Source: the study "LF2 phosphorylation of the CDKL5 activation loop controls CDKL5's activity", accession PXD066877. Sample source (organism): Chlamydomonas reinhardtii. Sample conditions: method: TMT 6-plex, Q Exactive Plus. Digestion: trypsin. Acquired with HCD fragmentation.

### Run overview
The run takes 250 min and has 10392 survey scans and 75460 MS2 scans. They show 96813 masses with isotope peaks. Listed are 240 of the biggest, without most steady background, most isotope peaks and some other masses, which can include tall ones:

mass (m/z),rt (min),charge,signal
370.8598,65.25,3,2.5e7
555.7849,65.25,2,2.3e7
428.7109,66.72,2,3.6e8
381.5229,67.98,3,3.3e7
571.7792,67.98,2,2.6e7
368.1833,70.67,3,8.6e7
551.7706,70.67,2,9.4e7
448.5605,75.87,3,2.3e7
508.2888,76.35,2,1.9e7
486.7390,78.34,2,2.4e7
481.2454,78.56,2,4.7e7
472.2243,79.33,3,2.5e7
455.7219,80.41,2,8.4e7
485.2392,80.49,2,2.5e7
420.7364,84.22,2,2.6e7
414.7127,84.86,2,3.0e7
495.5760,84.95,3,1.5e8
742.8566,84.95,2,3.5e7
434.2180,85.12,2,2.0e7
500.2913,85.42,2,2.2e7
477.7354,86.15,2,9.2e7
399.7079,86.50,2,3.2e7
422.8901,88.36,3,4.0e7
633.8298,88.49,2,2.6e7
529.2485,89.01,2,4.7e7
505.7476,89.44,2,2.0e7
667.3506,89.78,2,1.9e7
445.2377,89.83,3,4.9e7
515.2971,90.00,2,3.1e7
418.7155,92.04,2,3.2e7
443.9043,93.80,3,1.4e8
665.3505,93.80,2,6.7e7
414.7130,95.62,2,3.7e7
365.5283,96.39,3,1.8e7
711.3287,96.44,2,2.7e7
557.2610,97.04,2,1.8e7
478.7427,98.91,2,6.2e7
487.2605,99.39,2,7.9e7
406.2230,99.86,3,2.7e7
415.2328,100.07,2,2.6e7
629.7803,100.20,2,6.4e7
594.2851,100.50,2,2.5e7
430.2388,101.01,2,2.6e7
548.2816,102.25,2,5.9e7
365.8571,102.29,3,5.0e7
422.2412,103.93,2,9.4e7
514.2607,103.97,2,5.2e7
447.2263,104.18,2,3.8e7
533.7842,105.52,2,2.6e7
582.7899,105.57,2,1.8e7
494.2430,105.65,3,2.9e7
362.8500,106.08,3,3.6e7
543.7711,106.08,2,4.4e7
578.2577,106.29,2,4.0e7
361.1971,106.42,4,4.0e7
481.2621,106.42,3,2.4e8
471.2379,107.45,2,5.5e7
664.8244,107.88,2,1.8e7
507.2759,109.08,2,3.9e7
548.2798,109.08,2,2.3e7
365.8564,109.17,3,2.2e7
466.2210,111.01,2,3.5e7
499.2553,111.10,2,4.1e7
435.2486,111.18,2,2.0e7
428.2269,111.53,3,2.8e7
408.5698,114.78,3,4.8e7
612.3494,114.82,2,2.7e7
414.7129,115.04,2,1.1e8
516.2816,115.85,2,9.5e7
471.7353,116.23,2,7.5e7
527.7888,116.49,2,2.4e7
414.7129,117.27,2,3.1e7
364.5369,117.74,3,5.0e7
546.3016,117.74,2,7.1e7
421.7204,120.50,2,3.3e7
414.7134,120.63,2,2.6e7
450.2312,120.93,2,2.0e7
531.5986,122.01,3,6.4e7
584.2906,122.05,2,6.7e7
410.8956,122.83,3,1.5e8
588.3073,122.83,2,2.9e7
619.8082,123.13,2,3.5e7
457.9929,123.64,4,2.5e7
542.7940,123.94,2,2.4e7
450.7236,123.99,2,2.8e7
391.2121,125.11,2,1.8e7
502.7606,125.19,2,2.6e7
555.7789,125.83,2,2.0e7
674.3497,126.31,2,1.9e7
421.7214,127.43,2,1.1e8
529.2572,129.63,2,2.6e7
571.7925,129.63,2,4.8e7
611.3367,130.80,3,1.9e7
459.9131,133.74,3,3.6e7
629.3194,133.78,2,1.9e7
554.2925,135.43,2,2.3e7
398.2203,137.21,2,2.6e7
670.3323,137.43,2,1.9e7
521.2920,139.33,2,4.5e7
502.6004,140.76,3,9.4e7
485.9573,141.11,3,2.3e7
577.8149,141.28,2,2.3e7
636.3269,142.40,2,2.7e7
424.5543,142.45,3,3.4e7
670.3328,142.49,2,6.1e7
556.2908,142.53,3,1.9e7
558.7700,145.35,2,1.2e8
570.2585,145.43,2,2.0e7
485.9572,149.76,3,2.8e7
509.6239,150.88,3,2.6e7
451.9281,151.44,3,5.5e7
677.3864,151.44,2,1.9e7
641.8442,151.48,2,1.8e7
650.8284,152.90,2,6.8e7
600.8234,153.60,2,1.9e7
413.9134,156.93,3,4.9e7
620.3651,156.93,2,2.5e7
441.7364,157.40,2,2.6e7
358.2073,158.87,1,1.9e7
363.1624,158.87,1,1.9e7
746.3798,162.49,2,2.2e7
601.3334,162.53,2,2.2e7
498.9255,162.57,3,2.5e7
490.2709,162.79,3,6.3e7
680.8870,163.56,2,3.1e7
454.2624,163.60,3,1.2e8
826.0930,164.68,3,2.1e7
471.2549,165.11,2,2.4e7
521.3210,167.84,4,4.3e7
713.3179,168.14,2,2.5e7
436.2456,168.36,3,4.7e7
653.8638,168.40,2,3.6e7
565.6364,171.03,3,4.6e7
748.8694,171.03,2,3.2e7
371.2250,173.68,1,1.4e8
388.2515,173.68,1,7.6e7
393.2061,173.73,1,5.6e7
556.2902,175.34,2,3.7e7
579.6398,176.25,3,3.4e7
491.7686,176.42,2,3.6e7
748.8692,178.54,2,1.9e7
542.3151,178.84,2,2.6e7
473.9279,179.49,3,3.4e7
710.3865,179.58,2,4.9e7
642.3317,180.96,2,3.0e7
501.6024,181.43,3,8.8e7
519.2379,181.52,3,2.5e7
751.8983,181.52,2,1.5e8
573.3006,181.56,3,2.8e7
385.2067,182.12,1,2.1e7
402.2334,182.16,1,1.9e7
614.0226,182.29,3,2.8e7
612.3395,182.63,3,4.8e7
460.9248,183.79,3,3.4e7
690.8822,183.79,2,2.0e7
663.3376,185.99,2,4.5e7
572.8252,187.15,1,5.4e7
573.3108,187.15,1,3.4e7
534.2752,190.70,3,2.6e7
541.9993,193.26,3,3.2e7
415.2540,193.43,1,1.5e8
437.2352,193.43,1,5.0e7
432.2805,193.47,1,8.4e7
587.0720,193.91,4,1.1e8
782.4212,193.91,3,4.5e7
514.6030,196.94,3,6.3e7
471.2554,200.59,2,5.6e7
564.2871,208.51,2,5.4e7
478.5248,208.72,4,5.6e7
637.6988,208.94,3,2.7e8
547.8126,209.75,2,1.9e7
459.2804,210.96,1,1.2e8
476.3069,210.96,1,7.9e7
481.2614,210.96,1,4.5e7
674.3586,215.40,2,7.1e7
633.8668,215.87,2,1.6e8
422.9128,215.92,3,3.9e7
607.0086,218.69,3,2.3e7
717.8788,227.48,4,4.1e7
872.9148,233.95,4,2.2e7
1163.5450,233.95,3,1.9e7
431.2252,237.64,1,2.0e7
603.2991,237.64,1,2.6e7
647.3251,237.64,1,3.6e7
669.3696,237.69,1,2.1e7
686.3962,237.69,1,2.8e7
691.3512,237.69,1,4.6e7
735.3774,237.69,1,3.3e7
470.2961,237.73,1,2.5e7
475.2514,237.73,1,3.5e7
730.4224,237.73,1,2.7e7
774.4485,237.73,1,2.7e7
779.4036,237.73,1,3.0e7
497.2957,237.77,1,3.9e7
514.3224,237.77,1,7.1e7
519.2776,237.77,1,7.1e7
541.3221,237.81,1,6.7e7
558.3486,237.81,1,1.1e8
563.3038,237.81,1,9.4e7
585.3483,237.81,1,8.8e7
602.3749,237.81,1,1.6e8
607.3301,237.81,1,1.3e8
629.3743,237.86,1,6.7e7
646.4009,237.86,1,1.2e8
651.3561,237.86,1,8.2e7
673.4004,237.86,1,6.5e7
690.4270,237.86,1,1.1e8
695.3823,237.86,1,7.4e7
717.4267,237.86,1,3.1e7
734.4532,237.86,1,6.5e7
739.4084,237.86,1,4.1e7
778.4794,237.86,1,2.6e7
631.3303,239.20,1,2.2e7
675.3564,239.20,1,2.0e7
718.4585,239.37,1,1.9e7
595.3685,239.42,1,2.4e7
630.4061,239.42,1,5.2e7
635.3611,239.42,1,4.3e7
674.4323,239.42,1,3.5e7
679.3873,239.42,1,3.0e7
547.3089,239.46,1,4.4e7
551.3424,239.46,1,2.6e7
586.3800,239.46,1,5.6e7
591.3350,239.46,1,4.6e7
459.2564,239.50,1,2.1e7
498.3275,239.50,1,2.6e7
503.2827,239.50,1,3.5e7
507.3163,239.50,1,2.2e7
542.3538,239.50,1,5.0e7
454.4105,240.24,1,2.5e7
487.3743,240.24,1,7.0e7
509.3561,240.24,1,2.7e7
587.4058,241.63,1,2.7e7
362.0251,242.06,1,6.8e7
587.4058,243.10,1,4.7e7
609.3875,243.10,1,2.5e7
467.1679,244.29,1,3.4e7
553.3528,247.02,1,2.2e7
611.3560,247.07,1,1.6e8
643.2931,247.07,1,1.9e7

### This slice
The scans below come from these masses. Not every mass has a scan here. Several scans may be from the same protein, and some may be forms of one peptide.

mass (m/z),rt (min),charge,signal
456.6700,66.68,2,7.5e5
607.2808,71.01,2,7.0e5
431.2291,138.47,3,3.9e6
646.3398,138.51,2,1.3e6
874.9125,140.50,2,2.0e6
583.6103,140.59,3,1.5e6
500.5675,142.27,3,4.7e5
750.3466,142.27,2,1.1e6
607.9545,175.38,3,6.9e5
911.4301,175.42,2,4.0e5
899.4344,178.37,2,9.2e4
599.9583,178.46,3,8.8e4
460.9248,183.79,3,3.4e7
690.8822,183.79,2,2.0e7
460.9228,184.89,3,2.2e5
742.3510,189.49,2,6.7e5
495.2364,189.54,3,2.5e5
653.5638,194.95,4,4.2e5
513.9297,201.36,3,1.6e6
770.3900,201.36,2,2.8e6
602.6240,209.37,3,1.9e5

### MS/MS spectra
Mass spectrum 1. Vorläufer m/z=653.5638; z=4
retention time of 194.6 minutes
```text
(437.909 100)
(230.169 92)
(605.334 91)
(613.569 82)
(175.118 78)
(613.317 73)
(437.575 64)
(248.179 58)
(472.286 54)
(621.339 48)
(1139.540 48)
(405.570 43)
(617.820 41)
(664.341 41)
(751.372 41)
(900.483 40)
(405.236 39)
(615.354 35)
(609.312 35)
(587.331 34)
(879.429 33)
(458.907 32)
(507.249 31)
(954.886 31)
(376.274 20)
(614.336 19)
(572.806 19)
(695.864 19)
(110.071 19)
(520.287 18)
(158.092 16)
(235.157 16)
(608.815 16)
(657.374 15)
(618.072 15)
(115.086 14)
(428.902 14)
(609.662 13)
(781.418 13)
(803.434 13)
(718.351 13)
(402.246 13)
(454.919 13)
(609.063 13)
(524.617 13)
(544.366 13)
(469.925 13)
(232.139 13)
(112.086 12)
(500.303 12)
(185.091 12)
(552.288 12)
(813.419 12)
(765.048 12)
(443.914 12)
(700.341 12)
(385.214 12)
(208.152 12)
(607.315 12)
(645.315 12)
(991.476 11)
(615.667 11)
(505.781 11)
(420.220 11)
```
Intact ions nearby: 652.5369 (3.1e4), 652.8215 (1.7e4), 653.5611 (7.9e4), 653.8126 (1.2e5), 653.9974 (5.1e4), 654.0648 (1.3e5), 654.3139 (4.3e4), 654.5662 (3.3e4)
Interpreted peaks: {"175.12": "y1 +R", "520.29": "y4 +PTF", "607.32": "y5 +S", "664.34": "y6 +G", "751.37": "y7 +S", "879.43": "y8 +Q", "1139.54": "y10 +PY", "158.09": "y1-17", "112.09": "imm(R-17)", "230.17": "tag ion"}
Match: [+229.1629]-M[+15.9949]RPSTARPYS[+79.9663]PYQSGSPTFR
Reliability: leaning, 70%
Next best: [+229.1629]-M[+15.9949]RPS[+79.9663]TARPYSPYQSGSPTFR, doubtful, 10%; [+229.1629]-M[+15.9949]RPST[+79.9663]ARPYSPYQSGSPTFR, doubtful, 5%; something else, doubtful, 15%
Same sequence; the site is what is uncertain.
Protein: Uncharacterized protein (CHLRE_05g243801v5, A0A2K3DSB2)

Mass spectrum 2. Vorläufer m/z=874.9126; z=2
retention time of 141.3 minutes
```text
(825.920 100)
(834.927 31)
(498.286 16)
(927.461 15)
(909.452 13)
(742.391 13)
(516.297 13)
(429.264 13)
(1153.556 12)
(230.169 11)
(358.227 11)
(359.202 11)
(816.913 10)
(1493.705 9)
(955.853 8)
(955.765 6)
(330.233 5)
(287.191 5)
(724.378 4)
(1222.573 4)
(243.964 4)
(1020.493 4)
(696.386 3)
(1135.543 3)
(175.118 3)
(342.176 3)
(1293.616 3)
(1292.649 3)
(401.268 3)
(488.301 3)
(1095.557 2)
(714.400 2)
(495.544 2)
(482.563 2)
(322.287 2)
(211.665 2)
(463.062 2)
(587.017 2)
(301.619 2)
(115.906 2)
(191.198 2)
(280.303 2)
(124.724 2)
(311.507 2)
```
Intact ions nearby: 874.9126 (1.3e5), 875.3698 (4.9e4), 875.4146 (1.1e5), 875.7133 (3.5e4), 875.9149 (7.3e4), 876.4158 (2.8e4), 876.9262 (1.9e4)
Interpreted peaks: {"175.12": "y1 +R", "359.20": "y3 +PS", "287.19": "b1 +[+229.1629]-G", "358.23": "b2 +A", "429.26": "b3 +A", "516.30": "b4 +S", "742.39": "b6 +PE", "1095.56": "b11", "342.18": "y3-17", "909.45": "y11-98", "1135.54": "y13-98", "1222.57": "y14-98", "1293.62": "y15-98", "498.29": "b4-18", "724.38": "b6-18", "1292.65": "b14-98", "330.23": "a2", "401.27": "a3", "488.30": "a4", "714.40": "a6", "825.92": "precursor-98(2+)", "230.17": "tag ion"}
Match: [+229.1629]-GAASPEPGGAAAGS[+79.9663]PSR
Reliability: confident, 98%
Protein: DUF4476 domain-containing protein (CHLRE_10g424600v5, A0A2K3D9F4)

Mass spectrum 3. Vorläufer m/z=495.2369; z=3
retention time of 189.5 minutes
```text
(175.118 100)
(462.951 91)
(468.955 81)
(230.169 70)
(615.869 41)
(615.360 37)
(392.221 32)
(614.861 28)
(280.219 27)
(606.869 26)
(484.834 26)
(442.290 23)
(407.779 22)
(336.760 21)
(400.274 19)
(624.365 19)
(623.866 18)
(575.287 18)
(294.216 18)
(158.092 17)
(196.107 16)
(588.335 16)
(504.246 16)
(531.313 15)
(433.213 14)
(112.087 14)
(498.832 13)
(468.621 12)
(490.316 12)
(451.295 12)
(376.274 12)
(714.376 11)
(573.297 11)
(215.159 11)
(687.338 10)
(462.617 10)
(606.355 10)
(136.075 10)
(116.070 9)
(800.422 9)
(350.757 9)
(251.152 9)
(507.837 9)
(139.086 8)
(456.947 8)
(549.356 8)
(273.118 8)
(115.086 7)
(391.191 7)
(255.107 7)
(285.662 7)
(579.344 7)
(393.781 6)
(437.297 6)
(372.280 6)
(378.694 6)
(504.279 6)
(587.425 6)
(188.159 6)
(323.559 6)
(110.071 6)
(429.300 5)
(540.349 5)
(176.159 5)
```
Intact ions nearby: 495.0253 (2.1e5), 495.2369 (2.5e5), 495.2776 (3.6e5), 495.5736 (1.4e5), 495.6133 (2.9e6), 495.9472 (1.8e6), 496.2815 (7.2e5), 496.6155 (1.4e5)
Interpreted peaks: {"175.12": "y1 +R", "433.21": "y4 +GSN", "504.25": "y5 +A", "575.29": "y6 +A", "400.27": "b2 +[+229.1629]-GL", "531.31": "b3 +M", "588.34": "b4 +G", "158.09": "y1-17", "714.38": "b6-98", "372.28": "a2", "112.09": "imm(R-17)", "230.17": "tag ion"}
Match: [+229.1629]-GLMGGS[+79.9663]PAAGSNR
Reliability: confident, 99%
Protein: DUF4476 domain-containing protein (CHLRE_10g424600v5, A0A2K3D9F4)

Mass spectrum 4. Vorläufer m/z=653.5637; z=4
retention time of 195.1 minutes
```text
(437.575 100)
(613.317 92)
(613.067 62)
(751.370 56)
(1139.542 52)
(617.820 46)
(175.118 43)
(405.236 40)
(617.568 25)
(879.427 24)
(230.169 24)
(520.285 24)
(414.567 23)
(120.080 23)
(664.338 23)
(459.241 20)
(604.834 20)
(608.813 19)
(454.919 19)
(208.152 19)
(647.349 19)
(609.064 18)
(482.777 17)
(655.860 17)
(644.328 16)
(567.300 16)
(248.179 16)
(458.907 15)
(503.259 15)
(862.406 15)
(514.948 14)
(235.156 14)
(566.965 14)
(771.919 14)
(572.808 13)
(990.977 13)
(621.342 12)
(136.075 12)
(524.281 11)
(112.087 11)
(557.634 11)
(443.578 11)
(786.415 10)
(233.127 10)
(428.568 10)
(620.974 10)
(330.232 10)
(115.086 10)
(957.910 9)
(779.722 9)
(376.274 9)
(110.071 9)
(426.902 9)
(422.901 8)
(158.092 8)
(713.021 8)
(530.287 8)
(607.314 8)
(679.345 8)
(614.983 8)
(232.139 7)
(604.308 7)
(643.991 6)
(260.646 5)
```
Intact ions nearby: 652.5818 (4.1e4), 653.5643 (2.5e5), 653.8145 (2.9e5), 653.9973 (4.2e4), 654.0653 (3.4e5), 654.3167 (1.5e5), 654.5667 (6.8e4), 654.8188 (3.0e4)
Interpreted peaks: {"175.12": "y1 +R", "520.29": "y4 +PTF", "260.65": "y4(2+)", "607.31": "y5 +S", "664.34": "y6 +G", "751.37": "y7 +S", "879.43": "y8 +Q", "1139.54": "y10 +PY", "158.09": "y1-17", "503.26": "y4-17", "862.41": "y8-17", "990.98": "y18-98(2+)", "112.09": "imm(R-17)", "120.08": "imm(F)", "136.08": "imm(Y)", "230.17": "tag ion"}
Match: [+229.1629]-M[+15.9949]RPSTARPYS[+79.9663]PYQSGSPTFR
Reliability: leaning, 70%
Next best: [+229.1629]-M[+15.9949]RPS[+79.9663]TARPYSPYQSGSPTFR, doubtful, 10%; [+229.1629]-M[+15.9949]RPST[+79.9663]ARPYSPYQSGSPTFR, doubtful, 5%
Same sequence; the site is what is uncertain.
Protein: Uncharacterized protein (CHLRE_05g243801v5, A0A2K3DSB2)

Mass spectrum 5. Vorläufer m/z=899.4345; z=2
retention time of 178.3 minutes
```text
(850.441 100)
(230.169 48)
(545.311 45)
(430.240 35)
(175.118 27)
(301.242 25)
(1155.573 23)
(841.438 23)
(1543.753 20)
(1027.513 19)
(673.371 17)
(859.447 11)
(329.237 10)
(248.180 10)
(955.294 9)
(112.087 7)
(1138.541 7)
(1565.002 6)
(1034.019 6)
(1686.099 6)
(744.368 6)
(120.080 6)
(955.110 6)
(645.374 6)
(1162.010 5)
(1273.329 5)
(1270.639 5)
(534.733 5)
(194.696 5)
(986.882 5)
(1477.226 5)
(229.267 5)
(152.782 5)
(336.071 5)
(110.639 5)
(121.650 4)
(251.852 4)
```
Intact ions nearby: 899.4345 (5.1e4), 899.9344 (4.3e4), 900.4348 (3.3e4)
Interpreted peaks: {"175.12": "y1 +R", "430.24": "y4 +PSA", "329.24": "b1 +[+229.1629]-V", "545.31": "b3 +TD", "673.37": "b4 +Q", "1155.57": "y12-98", "1027.51": "b8-18", "1270.64": "b11-98", "301.24": "a1", "645.37": "a4", "850.44": "precursor-98(2+)", "112.09": "imm(R-17)", "230.17": "tag ion"}
Match: [+229.1629]-VTDQPSTSGVS[+79.9663]PSAR
Reliability: fairly confident, 90%
Protein: DUF4476 domain-containing protein (CHLRE_10g424600v5, A0A2K3D9F4)

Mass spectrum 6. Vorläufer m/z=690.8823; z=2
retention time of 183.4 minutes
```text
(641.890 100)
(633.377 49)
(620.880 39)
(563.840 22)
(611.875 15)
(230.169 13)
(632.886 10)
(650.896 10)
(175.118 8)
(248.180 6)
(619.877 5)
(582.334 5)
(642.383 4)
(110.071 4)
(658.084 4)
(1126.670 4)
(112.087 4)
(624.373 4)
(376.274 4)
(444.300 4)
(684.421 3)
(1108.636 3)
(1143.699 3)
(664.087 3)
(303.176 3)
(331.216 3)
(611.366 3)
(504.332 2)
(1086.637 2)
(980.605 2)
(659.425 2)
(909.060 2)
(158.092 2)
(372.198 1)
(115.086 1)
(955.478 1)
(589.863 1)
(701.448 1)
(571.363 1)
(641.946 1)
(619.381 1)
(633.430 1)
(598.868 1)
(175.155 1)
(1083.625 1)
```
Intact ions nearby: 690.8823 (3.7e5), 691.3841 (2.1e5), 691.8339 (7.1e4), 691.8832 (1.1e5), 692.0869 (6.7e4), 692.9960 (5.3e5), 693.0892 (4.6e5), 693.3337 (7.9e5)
Interpreted peaks: {"175.12": "y1 +R", "303.18": "y3 +AG", "331.22": "b1 +[+229.1629]-T", "444.30": "b2 +L", "701.45": "b4 +TR", "158.09": "y1-17", "372.20": "y4-98", "582.33": "y6-98", "684.42": "b4-17", "980.61": "b7-98", "641.89": "precursor-98(2+)", "112.09": "imm(R-17)", "230.17": "tag ion"}
Match: [+229.1629]-TLTRPLS[+79.9663]AGR
Reliability: confident, 99%
Protein: Uncharacterized protein (CHLRE_05g243801v5, A0A2K3DSB2)

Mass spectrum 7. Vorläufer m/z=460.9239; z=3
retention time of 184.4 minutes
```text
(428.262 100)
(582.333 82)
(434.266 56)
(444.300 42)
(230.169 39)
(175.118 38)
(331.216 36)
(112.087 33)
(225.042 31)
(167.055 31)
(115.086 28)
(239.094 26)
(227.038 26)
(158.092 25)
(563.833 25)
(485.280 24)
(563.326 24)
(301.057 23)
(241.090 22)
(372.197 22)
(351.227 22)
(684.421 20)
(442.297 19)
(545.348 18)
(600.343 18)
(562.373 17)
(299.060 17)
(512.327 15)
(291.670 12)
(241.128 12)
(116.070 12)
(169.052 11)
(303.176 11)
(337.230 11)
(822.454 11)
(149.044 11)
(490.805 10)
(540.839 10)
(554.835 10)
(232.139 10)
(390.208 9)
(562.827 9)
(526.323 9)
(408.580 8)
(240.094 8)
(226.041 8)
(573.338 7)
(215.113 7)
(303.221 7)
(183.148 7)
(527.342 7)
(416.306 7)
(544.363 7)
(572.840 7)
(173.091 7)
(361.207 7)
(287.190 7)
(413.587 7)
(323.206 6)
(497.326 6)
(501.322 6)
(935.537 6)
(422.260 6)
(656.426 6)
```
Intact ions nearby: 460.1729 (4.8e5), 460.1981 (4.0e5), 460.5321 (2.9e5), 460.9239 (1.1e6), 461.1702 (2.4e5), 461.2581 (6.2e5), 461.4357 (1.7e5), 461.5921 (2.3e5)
The same neutral mass as scan 6, at another charge. The peaks in common include scan 6's b1, b2, y1 and y3.
Interpreted peaks: {"175.12": "y1 +R", "232.14": "y2 +G", "303.18": "y3 +A", "331.22": "b1 +[+229.1629]-T", "444.30": "b2 +L", "545.35": "b3 +T", "351.23": "b4(2+) +R", "158.09": "y1-17", "215.11": "y2-17", "372.20": "y4-98", "485.28": "y5-98", "582.33": "y6-98", "291.67": "y6-98(2+)", "684.42": "b4-17", "490.81": "b7-98(2+)", "526.32": "b8-98(2+)", "554.84": "b9-98(2+)", "303.22": "a1", "416.31": "a2", "428.26": "precursor-98(3+)", "112.09": "imm(R-17)", "230.17": "tag ion"}
Match: [+229.1629]-TLTRPLS[+79.9663]AGR
Reliability: confident, 99%
Protein: Uncharacterized protein (CHLRE_05g243801v5, A0A2K3DSB2)

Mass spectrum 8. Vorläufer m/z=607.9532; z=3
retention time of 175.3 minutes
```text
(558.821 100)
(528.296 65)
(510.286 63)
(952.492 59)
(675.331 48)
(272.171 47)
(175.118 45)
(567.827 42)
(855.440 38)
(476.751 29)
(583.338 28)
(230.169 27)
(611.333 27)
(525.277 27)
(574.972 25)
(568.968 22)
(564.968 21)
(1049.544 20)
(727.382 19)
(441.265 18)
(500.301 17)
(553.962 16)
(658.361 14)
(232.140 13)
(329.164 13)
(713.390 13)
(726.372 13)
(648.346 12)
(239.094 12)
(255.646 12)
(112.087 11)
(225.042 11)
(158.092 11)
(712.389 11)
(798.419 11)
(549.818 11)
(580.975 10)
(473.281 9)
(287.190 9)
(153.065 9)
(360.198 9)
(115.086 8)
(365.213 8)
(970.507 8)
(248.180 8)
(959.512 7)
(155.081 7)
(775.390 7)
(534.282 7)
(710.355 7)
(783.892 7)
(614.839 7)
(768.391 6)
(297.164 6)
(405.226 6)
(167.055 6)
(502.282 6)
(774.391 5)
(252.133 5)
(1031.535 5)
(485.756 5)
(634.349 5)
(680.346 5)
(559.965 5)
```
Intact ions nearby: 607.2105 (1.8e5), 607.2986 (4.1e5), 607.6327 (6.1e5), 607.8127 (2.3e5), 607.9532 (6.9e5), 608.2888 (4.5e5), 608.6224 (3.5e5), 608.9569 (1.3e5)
Interpreted peaks: {"175.12": "y1 +R", "232.14": "y2 +G", "360.20": "y3 +Q", "473.28": "y4 +L", "658.36": "y6 +GQ", "287.19": "b1 +[+229.1629]-G", "441.27": "b3 +PG", "528.30": "b4 +S", "675.33": "b5 +M[+15.9949]", "158.09": "y1-17", "727.38": "y7-98", "798.42": "y8-98", "855.44": "y9-98", "952.49": "y10-98", "476.75": "y10-98(2+)", "1049.54": "y11-98", "525.28": "y11-98(2+)", "510.29": "b4-18", "611.33": "b5-64", "500.30": "a4", "155.08": "internal PG", "252.13": "internal PPG", "112.09": "imm(R-17)", "230.17": "tag ion"}
Match: [+229.1629]-GPGSM[+15.9949]PPGAS[+79.9663]GQLQGR
Reliability: confident, 99%
Protein: Alpha-tubulin N-acetyltransferase (CHLRE_07g345150v5, A0A2K3DKX5)

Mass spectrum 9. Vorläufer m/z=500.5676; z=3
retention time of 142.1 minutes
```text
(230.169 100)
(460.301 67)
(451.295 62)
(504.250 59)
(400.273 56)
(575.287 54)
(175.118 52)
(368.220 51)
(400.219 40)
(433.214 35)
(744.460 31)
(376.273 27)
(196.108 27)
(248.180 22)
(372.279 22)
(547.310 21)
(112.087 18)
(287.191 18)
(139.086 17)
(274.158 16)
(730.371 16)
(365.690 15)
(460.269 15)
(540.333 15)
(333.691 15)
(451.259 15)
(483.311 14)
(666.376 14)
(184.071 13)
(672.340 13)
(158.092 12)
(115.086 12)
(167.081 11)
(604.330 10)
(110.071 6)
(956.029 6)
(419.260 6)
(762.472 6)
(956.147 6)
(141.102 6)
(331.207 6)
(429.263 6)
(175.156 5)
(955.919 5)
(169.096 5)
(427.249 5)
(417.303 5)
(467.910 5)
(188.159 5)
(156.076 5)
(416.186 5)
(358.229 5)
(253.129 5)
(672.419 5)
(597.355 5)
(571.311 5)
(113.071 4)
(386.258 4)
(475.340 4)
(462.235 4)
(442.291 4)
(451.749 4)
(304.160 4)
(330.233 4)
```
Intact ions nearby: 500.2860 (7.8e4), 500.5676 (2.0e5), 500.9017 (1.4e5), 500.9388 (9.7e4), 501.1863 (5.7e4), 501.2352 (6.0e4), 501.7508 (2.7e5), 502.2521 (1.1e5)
Against scan 3, the neutral mass is about 15.99 Da heavier. The peaks in common include that scan's b2, y1, y4, y5 and y6. Shifted by that mass: scan 3's b3 to 547.31, b4 to 604.33.
Interpreted peaks: {"175.12": "y1 +R", "433.21": "y4 +GSN", "504.25": "y5 +A", "575.29": "y6 +A", "672.34": "y7 +P", "287.19": "b1 +[+229.1629]-G", "400.27": "b2 +L", "547.31": "b3 +M[+15.9949]", "604.33": "b4 +G", "158.09": "y1-17", "416.19": "y4-17", "483.31": "b3-64", "540.33": "b4-64", "597.36": "b5-64", "730.37": "b6-98", "372.28": "a2", "467.91": "precursor-98(3+)", "112.09": "imm(R-17)", "230.17": "tag ion"}
Match: [+229.1629]-GLM[+15.9949]GGS[+79.9663]PAAGSNR
Reliability: confident, 99%
Protein: DUF4476 domain-containing protein (CHLRE_10g424600v5, A0A2K3D9F4)

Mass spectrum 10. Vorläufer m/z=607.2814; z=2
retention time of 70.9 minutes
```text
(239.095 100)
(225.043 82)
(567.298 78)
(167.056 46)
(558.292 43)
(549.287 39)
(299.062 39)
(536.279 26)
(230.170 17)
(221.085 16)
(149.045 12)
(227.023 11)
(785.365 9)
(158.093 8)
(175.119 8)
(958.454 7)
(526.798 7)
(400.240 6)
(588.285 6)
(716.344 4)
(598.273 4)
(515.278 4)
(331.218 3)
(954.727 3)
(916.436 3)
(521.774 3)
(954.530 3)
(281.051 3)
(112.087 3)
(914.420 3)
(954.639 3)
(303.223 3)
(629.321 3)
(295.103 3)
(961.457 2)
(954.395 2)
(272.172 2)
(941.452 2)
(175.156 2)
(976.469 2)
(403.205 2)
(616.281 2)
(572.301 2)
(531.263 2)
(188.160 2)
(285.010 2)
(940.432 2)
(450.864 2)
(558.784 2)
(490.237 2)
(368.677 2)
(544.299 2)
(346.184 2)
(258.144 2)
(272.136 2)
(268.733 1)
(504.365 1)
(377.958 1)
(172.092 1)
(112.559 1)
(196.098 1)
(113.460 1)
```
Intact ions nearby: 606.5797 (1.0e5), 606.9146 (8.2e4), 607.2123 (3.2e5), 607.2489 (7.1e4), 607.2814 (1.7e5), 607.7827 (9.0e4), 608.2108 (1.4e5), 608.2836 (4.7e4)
Interpreted peaks: {"175.12": "y1 +R", "346.18": "y4 +GGG", "403.21": "y5 +G", "531.26": "y6 +Q", "588.29": "y7 +G", "716.34": "y8 +Q", "331.22": "b1 +[+229.1629]-T", "158.09": "y1-17", "272.14": "y3-17", "785.37": "y9-98", "400.24": "b2-98", "303.22": "a1", "558.29": "precursor-98(2+)", "598.27": "precursor-18(2+)", "112.09": "imm(R-17)", "230.17": "tag ion"}
Match: [+229.1629]-TS[+79.9663]QGQGGGGR
Reliability: confident, 99%
Protein: DUF4476 domain-containing protein (CHLRE_10g424600v5, A0A2K3D9F4)

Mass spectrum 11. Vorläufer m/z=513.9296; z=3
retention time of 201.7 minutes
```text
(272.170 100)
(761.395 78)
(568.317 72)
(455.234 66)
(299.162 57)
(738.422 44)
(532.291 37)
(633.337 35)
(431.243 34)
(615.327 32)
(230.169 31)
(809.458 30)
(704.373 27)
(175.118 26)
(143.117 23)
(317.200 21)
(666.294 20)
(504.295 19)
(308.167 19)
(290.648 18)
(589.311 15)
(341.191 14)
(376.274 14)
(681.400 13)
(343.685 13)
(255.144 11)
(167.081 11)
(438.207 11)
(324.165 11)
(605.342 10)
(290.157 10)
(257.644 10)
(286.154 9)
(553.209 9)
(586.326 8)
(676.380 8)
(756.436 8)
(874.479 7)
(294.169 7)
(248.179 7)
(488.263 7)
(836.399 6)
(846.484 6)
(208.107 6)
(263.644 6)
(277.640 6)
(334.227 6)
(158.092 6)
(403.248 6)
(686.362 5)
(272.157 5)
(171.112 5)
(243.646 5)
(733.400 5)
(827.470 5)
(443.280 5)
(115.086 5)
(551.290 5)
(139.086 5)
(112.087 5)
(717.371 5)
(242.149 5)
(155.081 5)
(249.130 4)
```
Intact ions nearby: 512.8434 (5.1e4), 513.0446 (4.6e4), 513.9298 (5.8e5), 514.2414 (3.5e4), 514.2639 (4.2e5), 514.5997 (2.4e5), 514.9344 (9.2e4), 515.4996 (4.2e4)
Interpreted peaks: {"175.12": "y1 +R", "272.17": "y2 +P", "553.21": "y4 +NS[+79.9663]", "666.29": "y5 +L", "836.40": "y7 +GI", "317.20": "b1 +[+229.1629]-S", "431.24": "b2 +N", "532.29": "b3 +T", "633.34": "b4 +T", "704.37": "b5 +A", "761.40": "b6 +G", "874.48": "b7 +I", "158.09": "y1-17", "255.14": "y2-17", "341.19": "y3-98", "455.23": "y4-98", "568.32": "y5-98", "681.40": "y6-98", "738.42": "y7-98", "809.46": "y8-98", "615.33": "b4-18", "686.36": "b5-18", "403.25": "a2", "504.30": "a3", "605.34": "a4", "676.38": "a5", "733.40": "a6", "846.48": "a7", "143.12": "internal GI-28", "171.11": "internal GI", "242.15": "internal AGI", "112.09": "imm(R-17)", "230.17": "tag ion"}
Match: [+229.1629]-SNTTAGILNS[+79.9663]PR
Reliability: confident, 99%
Protein: Uncharacterized protein (CHLRE_05g243801v5, A0A2K3DSB2)

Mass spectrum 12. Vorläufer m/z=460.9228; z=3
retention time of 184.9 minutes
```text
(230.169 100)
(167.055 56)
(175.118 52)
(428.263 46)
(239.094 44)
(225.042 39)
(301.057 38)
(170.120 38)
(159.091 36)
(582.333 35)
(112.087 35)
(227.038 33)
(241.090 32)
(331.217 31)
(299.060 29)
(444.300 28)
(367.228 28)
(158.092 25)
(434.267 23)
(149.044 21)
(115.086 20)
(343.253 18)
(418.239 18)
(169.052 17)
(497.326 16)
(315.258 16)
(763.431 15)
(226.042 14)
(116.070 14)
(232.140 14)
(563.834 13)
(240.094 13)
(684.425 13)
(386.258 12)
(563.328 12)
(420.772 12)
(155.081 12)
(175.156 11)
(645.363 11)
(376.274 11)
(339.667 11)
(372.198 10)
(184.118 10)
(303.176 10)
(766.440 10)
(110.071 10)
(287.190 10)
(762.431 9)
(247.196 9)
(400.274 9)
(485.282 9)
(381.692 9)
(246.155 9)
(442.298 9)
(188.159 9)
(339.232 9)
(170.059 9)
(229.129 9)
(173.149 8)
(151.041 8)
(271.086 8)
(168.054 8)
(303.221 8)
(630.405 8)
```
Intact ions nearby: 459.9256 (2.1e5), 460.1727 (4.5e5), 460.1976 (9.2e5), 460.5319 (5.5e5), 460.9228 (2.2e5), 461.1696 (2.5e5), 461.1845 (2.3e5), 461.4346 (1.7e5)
Same precursor as scan 7. Recurring here: that scan's b1, b2, y1, y2 and y3.
Interpreted peaks: {"175.12": "y1 +R", "232.14": "y2 +G", "303.18": "y3 +A", "331.22": "b1 +[+229.1629]-T", "444.30": "b2 +L", "158.09": "y1-17", "372.20": "y4-98", "485.28": "y5-98", "582.33": "y6-98", "684.43": "b4-17", "303.22": "a1", "428.26": "precursor-98(3+)", "112.09": "imm(R-17)", "230.17": "tag ion"}
Match: [+229.1629]-TLTRPLS[+79.9663]AGR
Reliability: confident, 99%
Protein: Uncharacterized protein (CHLRE_05g243801v5, A0A2K3DSB2)

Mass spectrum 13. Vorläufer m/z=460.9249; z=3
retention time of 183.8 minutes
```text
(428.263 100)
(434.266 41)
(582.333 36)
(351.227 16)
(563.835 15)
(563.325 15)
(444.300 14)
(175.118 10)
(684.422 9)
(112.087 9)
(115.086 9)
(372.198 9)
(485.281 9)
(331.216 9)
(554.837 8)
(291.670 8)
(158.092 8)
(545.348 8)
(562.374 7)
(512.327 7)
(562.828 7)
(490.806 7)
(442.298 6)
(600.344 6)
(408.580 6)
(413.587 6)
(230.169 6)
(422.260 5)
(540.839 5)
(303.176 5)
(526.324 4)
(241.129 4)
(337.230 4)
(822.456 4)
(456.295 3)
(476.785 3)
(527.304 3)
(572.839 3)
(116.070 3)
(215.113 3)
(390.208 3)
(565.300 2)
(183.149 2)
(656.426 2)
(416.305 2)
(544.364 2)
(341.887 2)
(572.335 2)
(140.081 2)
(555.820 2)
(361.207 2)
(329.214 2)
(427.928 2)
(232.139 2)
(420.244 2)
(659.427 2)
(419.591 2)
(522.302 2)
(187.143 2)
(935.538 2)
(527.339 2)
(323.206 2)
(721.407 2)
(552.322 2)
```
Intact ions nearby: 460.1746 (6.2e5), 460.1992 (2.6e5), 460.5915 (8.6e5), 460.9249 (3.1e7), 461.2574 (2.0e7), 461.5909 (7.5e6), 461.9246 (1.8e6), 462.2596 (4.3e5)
Same neutral mass as scan 6, in a different charge state and at about the same time. Shared peaks include scan 6's b1, b2, y1 and y3.
Interpreted peaks: {"175.12": "y1 +R", "232.14": "y2 +G", "303.18": "y3 +A", "331.22": "b1 +[+229.1629]-T", "444.30": "b2 +L", "545.35": "b3 +T", "351.23": "b4(2+) +R", "456.30": "b6(2+) +PL", "158.09": "y1-17", "215.11": "y2-17", "372.20": "y4-98", "485.28": "y5-98", "582.33": "y6-98", "291.67": "y6-98(2+)", "420.24": "y8-98(2+)", "476.79": "y9-98(2+)", "527.34": "b3-18", "684.42": "b4-17", "490.81": "b7-98(2+)", "526.32": "b8-98(2+)", "554.84": "b9-98(2+)", "416.31": "a2", "428.26": "precursor-98(3+)", "112.09": "imm(R-17)", "230.17": "tag ion"}
Match: [+229.1629]-TLTRPLS[+79.9663]AGR
Reliability: confident, 99%
Protein: Uncharacterized protein (CHLRE_05g243801v5, A0A2K3DSB2)

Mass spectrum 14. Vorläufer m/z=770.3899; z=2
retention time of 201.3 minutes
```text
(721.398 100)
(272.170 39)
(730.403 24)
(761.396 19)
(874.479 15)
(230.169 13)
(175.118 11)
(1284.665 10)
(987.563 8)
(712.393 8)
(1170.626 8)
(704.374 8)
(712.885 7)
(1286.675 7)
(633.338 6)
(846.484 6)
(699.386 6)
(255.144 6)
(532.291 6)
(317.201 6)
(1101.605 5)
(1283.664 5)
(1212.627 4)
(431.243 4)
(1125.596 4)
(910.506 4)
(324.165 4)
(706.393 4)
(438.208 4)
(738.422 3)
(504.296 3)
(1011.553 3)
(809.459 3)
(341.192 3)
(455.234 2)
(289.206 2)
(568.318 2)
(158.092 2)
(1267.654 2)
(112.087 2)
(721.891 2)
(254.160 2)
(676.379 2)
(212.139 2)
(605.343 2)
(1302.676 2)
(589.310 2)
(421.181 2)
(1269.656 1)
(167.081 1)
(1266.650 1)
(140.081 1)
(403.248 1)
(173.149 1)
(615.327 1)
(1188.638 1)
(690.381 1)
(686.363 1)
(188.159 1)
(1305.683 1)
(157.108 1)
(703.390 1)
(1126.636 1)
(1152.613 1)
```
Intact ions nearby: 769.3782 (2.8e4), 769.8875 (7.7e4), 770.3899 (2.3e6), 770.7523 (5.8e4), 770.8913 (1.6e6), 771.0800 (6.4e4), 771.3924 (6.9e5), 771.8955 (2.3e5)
Same neutral mass as scan 11, at another charge and at about the same time. The peaks in common include that scan's b2, b3, b4, b5, b6, b7, y1 and y2.
Interpreted peaks: {"175.12": "y1 +R", "272.17": "y2 +P", "317.20": "b1 +[+229.1629]-S", "431.24": "b2 +N", "532.29": "b3 +T", "633.34": "b4 +T", "704.37": "b5 +A", "761.40": "b6 +G", "874.48": "b7 +I", "987.56": "b8 +L", "1101.61": "b9 +N", "157.11": "y1-18", "158.09": "y1-17", "254.16": "y2-18", "255.14": "y2-17", "341.19": "y3-98", "455.23": "y4-98", "568.32": "y5-98", "738.42": "y7-98", "809.46": "y8-98", "910.51": "y9-98", "1011.55": "y10-98", "1125.60": "y11-98", "615.33": "b4-18", "686.36": "b5-18", "1170.63": "b10-98", "289.21": "a1", "403.25": "a2", "504.30": "a3", "605.34": "a4", "676.38": "a5", "846.48": "a7", "721.40": "precursor-98(2+)", "112.09": "imm(R-17)", "230.17": "tag ion"}
Match: [+229.1629]-SNTTAGILNS[+79.9663]PR
Reliability: confident, 99%
Protein: Uncharacterized protein (CHLRE_05g243801v5, A0A2K3DSB2)

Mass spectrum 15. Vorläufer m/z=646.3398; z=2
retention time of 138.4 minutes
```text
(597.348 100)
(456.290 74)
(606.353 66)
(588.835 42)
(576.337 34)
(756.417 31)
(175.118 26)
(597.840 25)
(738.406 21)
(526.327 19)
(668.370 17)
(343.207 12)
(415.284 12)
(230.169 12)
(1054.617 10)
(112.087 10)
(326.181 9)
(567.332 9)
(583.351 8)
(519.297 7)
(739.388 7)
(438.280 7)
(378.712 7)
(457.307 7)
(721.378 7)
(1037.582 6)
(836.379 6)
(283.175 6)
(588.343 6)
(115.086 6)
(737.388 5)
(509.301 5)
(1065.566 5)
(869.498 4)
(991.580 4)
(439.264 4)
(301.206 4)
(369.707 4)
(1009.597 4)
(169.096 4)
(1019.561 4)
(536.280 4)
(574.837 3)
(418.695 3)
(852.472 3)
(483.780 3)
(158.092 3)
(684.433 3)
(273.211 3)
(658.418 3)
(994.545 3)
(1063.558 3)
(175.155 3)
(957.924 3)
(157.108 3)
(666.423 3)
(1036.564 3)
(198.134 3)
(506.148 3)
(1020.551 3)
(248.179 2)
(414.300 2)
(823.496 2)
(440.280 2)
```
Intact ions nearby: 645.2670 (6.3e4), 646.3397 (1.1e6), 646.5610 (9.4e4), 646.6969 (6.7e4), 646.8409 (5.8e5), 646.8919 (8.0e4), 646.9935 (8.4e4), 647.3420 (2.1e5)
Interpreted peaks: {"175.12": "y1 +R", "343.21": "y3 +PA", "456.29": "y4 +L", "668.37": "y6 +PD", "301.21": "b1 +[+229.1629]-A", "457.31": "b2 +R", "836.38": "b5 +S[+79.9663]PD", "418.70": "b5(2+)", "157.11": "y1-18", "158.09": "y1-17", "326.18": "y3-17", "438.28": "y4-18", "439.26": "y4-17", "737.39": "y7-98", "440.28": "b2-17", "526.33": "b3-98", "738.41": "b5-98", "369.71": "b5-98(2+)", "273.21": "a1", "597.35": "precursor-98(2+)", "169.10": "internal PA", "112.09": "imm(R-17)", "230.17": "tag ion"}
Match: [+229.1629]-ARS[+79.9663]PDLPAR
Reliability: confident, 99%
Protein: DUF4476 domain-containing protein (CHLRE_10g424600v5, A0A2K3D9F4)

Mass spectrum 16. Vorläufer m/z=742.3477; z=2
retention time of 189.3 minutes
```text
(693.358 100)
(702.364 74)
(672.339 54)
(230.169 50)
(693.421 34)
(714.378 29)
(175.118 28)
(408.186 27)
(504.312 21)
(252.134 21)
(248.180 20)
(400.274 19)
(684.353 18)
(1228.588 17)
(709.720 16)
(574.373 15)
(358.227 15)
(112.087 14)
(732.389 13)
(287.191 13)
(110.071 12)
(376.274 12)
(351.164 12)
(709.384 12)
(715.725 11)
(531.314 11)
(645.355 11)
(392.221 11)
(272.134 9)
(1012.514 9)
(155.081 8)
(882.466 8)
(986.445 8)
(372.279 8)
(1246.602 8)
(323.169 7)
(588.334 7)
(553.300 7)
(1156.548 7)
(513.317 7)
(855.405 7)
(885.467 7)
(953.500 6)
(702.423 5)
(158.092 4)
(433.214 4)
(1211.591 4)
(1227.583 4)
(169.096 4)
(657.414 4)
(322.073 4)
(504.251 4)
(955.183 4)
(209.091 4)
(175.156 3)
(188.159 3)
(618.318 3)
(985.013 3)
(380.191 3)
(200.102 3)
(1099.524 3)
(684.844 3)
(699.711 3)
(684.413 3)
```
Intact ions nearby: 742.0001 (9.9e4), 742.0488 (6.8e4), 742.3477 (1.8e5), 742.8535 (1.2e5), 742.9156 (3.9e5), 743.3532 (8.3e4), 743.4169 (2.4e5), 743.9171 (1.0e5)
Same neutral mass as scan 3, at another charge and at about the same time. Shared peaks include that scan's b2, b3, b4, y1, y4 and y5.
Interpreted peaks: {"175.12": "y1 +R", "433.21": "y4 +GSN", "504.25": "y5 +A", "672.34": "y7 +PA", "287.19": "b1 +[+229.1629]-G", "400.27": "b2 +L", "531.31": "b3 +M", "588.33": "b4 +G", "645.36": "b5 +G", "158.09": "y1-17", "272.13": "y2-17", "855.41": "y10-98", "986.45": "y11-98", "1099.52": "y12-98", "714.38": "b6-98", "882.47": "b8-98", "953.50": "b9-98", "1211.59": "b12-98", "372.28": "a2", "693.36": "precursor-98(2+)", "200.10": "internal AAG", "112.09": "imm(R-17)", "230.17": "tag ion"}
Match: [+229.1629]-GLMGGS[+79.9663]PAAGSNR
Reliability: confident, 99%
Protein: DUF4476 domain-containing protein (CHLRE_10g424600v5, A0A2K3D9F4)

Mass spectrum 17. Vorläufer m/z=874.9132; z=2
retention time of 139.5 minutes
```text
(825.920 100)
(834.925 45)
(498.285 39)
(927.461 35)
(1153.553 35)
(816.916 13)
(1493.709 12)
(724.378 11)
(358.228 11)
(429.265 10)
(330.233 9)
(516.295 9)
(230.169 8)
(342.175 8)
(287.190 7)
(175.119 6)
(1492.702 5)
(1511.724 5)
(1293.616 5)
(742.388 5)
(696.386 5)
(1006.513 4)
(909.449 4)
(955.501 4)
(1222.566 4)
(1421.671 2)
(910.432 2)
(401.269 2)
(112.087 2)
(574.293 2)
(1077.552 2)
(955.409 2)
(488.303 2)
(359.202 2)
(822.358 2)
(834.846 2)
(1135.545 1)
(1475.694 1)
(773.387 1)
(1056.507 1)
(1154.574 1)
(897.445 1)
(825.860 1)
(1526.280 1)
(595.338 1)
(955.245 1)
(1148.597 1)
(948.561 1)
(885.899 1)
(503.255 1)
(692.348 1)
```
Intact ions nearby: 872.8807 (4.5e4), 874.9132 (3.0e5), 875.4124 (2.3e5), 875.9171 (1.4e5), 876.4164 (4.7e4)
The same precursor as scan 2, but 2 min earlier. A modification may sit on another residue here, which would move the fragments between the two sites. Shared peaks include scan 2's b1, b2, b3, y1 and y3.
Interpreted peaks: {"175.12": "y1 +R", "359.20": "y3 +PS", "503.26": "y5 +GS", "574.29": "y6 +A", "773.39": "y9 +GAA", "927.46": "y11 +PG", "1056.51": "y12 +E", "1153.55": "y13 +P", "287.19": "b1 +[+229.1629]-G", "358.23": "b2 +A", "429.27": "b3 +A", "822.36": "b6 +S[+79.9663]PE", "342.18": "y3-17", "909.45": "y11-18", "910.43": "y11-17", "1135.55": "y13-18", "1222.57": "y14-98", "1293.62": "y15-98", "498.29": "b4-98", "595.34": "b5-98", "724.38": "b6-98", "1006.51": "b10-98", "1077.55": "b11-98", "330.23": "a2", "401.27": "a3", "825.92": "precursor-98(2+)", "112.09": "imm(R-17)", "230.17": "tag ion"}
Match: [+229.1629]-GAAS[+79.9663]PEPGGAAAGSPSR
Reliability: confident, 99%
Protein: DUF4476 domain-containing protein (CHLRE_10g424600v5, A0A2K3D9F4)

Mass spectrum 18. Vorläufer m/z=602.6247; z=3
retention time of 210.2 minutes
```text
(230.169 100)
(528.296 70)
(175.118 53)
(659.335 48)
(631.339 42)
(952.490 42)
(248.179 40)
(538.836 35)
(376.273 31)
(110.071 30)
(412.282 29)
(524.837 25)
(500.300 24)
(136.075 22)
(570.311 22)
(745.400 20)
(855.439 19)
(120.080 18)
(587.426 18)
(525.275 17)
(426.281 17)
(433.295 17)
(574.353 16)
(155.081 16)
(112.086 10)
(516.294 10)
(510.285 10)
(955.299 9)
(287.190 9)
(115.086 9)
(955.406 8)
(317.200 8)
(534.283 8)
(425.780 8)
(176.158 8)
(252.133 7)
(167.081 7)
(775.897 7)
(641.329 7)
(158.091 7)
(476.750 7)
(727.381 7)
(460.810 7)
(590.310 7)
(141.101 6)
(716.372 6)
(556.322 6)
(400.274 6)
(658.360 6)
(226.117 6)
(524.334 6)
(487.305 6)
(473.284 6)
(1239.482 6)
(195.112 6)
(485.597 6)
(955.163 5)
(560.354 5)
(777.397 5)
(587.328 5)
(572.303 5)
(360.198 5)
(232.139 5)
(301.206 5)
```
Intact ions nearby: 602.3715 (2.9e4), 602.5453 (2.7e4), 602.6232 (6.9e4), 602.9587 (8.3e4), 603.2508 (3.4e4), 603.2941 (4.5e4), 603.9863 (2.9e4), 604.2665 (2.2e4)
Against scan 8, this peptide measures about 15.99 Da lighter. The peaks in common include scan 8's b1, b4, y1, y2, y3, y4 and y6. Moved by the same mass: scan 8's b5 to 659.34.
Interpreted peaks: {"175.12": "y1 +R", "232.14": "y2 +G", "360.20": "y3 +Q", "473.28": "y4 +L", "658.36": "y6 +GQ", "287.19": "b1 +[+229.1629]-G", "528.30": "b4 +PGS", "659.34": "b5 +M", "158.09": "y1-17", "727.38": "y7-98", "855.44": "y9-98", "952.49": "y10-98", "476.75": "y10-98(2+)", "525.28": "y11-98(2+)", "510.29": "b4-18", "641.33": "b5-18", "500.30": "a4", "631.34": "a5", "226.12": "internal PGA", "252.13": "internal PPG", "112.09": "imm(R-17)", "230.17": "tag ion"}
Match: [+229.1629]-GPGSMPPGAS[+79.9663]GQLQGR
Reliability: confident, 99%
Protein: Alpha-tubulin N-acetyltransferase (CHLRE_07g345150v5, A0A2K3DKX5)

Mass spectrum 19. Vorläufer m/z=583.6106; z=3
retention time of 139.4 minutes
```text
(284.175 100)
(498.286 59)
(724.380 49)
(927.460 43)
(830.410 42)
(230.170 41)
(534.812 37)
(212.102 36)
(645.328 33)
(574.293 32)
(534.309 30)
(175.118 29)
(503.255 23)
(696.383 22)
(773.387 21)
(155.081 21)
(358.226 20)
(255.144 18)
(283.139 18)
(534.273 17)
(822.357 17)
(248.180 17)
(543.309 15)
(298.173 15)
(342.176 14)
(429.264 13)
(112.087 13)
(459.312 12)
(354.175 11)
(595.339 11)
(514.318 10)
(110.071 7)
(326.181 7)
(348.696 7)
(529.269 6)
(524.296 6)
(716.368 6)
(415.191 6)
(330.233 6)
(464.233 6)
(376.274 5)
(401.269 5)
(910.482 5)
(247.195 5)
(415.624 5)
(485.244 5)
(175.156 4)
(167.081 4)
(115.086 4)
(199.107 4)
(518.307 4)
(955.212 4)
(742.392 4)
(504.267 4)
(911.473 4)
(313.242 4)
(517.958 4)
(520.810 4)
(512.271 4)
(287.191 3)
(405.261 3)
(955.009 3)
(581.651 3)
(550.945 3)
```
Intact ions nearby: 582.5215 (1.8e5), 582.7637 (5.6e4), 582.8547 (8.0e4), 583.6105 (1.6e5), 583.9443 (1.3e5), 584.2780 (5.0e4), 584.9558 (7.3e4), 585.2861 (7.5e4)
Same neutral mass as scan 2, at another charge, but 2 min earlier. A modification may sit on another residue here, which would move the fragments between the two sites. Shared peaks include that scan's b1, b2, b3 and y1.
Interpreted peaks: {"175.12": "y1 +R", "503.26": "y5", "574.29": "y6 +A", "645.33": "y7 +A", "716.37": "y8 +A", "773.39": "y9 +G", "830.41": "y10 +G", "927.46": "y11 +P", "464.23": "y11(2+)", "287.19": "b1 +[+229.1629]-G", "358.23": "b2 +A", "429.26": "b3 +A", "822.36": "b6 +S[+79.9663]PE", "342.18": "y3-17", "485.24": "y5-18", "498.29": "b4-98", "595.34": "b5-98", "724.38": "b6-98", "330.23": "a2", "401.27": "a3", "550.95": "precursor-98(3+)", "155.08": "internal PG", "212.10": "internal PGG", "283.14": "internal PGGA", "354.18": "internal PGGAA", "112.09": "imm(R-17)", "230.17": "tag ion"}
Match: [+229.1629]-GAAS[+79.9663]PEPGGAAAGSPSR
Reliability: confident, 99%
Protein: DUF4476 domain-containing protein (CHLRE_10g424600v5, A0A2K3D9F4)

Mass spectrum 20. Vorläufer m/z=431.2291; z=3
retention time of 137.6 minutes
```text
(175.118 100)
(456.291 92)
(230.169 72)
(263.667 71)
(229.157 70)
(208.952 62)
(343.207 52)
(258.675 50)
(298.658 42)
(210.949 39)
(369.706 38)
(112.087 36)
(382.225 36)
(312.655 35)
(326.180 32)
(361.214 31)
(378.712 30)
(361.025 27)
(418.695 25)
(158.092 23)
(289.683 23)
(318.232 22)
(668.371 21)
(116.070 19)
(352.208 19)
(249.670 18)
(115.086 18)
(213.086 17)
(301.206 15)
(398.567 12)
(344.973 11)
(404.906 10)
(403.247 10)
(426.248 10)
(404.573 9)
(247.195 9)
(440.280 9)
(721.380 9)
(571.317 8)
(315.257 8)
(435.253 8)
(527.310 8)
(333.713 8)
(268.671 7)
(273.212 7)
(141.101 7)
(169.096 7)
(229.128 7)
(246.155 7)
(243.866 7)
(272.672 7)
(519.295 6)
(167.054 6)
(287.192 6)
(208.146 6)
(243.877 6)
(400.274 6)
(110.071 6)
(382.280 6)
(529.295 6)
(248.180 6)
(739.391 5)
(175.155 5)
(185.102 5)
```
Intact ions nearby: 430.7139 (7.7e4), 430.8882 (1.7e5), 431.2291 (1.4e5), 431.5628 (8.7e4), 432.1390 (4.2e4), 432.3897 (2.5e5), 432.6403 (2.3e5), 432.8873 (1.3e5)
The same neutral mass as scan 15, in a different charge state. Shared peaks include scan 15's b1, b5(2+), y1, y3, y4 and y6.
Interpreted peaks: {"175.12": "y1 +R", "246.16": "y2 +A", "343.21": "y3 +P", "456.29": "y4 +L", "571.32": "y5 +D", "668.37": "y6 +P", "301.21": "b1 +[+229.1629]-A", "229.16": "b2(2+) +R", "312.66": "b3(2+) +S[+79.9663]", "418.70": "b5(2+) +PD", "158.09": "y1-17", "229.13": "y2-17", "326.18": "y3-17", "440.28": "b2-17", "263.67": "b3-98(2+)", "369.71": "b5-98(2+)", "426.25": "b6-98(2+)", "273.21": "a1", "398.57": "precursor-98(3+)", "141.10": "internal PA-28", "169.10": "internal PA", "213.09": "internal PD", "112.09": "imm(R-17)", "230.17": "tag ion"}
Match: [+229.1629]-ARS[+79.9663]PDLPAR
Reliability: confident, 99%
Protein: DUF4476 domain-containing protein (CHLRE_10g424600v5, A0A2K3D9F4)

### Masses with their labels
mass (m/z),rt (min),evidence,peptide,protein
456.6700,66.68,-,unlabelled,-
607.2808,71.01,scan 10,[+229.1629]-TS[+79.9663]QGQGGGGR,DUF4476 domain-containing protein (A0A2K3D9F4)
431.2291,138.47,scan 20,[+229.1629]-ARS[+79.9663]PDLPAR,DUF4476 domain-containing protein (A0A2K3D9F4)
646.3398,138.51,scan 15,[+229.1629]-ARS[+79.9663]PDLPAR,DUF4476 domain-containing protein (A0A2K3D9F4)
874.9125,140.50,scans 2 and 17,[+229.1629]-GAAS[+79.9663]PEPGGAAAGSPSR,DUF4476 domain-containing protein (A0A2K3D9F4)
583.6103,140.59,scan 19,[+229.1629]-GAAS[+79.9663]PEPGGAAAGSPSR,DUF4476 domain-containing protein (A0A2K3D9F4)
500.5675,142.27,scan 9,[+229.1629]-GLM[+15.9949]GGS[+79.9663]PAAGSNR,DUF4476 domain-containing protein (A0A2K3D9F4)
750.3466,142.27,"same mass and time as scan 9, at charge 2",[+229.1629]-GLM[+15.9949]GGS[+79.9663]PAAGSNR,DUF4476 domain-containing protein (A0A2K3D9F4)
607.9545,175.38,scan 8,[+229.1629]-GPGSM[+15.9949]PPGAS[+79.9663]GQLQGR,Alpha-tubulin N-acetyltransferase (A0A2K3DKX5)
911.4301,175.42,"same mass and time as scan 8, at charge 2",[+229.1629]-GPGSM[+15.9949]PPGAS[+79.9663]GQLQGR,Alpha-tubulin N-acetyltransferase (A0A2K3DKX5)
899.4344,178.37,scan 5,[+229.1629]-VTDQPSTSGVS[+79.9663]PSAR,DUF4476 domain-containing protein (A0A2K3D9F4)
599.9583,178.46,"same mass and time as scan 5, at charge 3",[+229.1629]-VTDQPSTSGVS[+79.9663]PSAR,DUF4476 domain-containing protein (A0A2K3D9F4)
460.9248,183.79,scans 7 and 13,[+229.1629]-TLTRPLS[+79.9663]AGR,Uncharacterized protein (A0A2K3DSB2)
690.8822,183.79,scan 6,[+229.1629]-TLTRPLS[+79.9663]AGR,Uncharacterized protein (A0A2K3DSB2)
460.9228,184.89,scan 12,[+229.1629]-TLTRPLS[+79.9663]AGR,Uncharacterized protein (A0A2K3DSB2)
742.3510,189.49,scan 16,[+229.1629]-GLMGGS[+79.9663]PAAGSNR,DUF4476 domain-containing protein (A0A2K3D9F4)
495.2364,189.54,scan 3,[+229.1629]-GLMGGS[+79.9663]PAAGSNR,DUF4476 domain-containing protein (A0A2K3D9F4)
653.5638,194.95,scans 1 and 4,[+229.1629]-M[+15.9949]RPSTARPYS[+79.9663]PYQSGSPTFR (site uncertain),Uncharacterized protein (A0A2K3DSB2)
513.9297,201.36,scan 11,[+229.1629]-SNTTAGILNS[+79.9663]PR,Uncharacterized protein (A0A2K3DSB2)
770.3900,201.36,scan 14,[+229.1629]-SNTTAGILNS[+79.9663]PR,Uncharacterized protein (A0A2K3DSB2)
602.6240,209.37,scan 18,[+229.1629]-GPGSMPPGAS[+79.9663]GQLQGR,Alpha-tubulin N-acetyltransferase (A0A2K3DKX5)

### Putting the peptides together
- Scans 1, 4, 6, 7, 11, 12, 13 and 14: 3 peptides of Uncharacterized protein (CHLRE_05g243801v5, A0A2K3DSB2). These scans cover residues 1506-1515, 1619-1630 and 1660-1679 of its 1772 residues.
- Scans 2, 3, 5, 9, 10, 15, 16, 17, 19 and 20: 5 peptides of DUF4476 domain-containing protein (CHLRE_10g424600v5, A0A2K3D9F4). These scans cover residues 66-80, 266-282, 435-444 and 898-919 of its 1919 residues.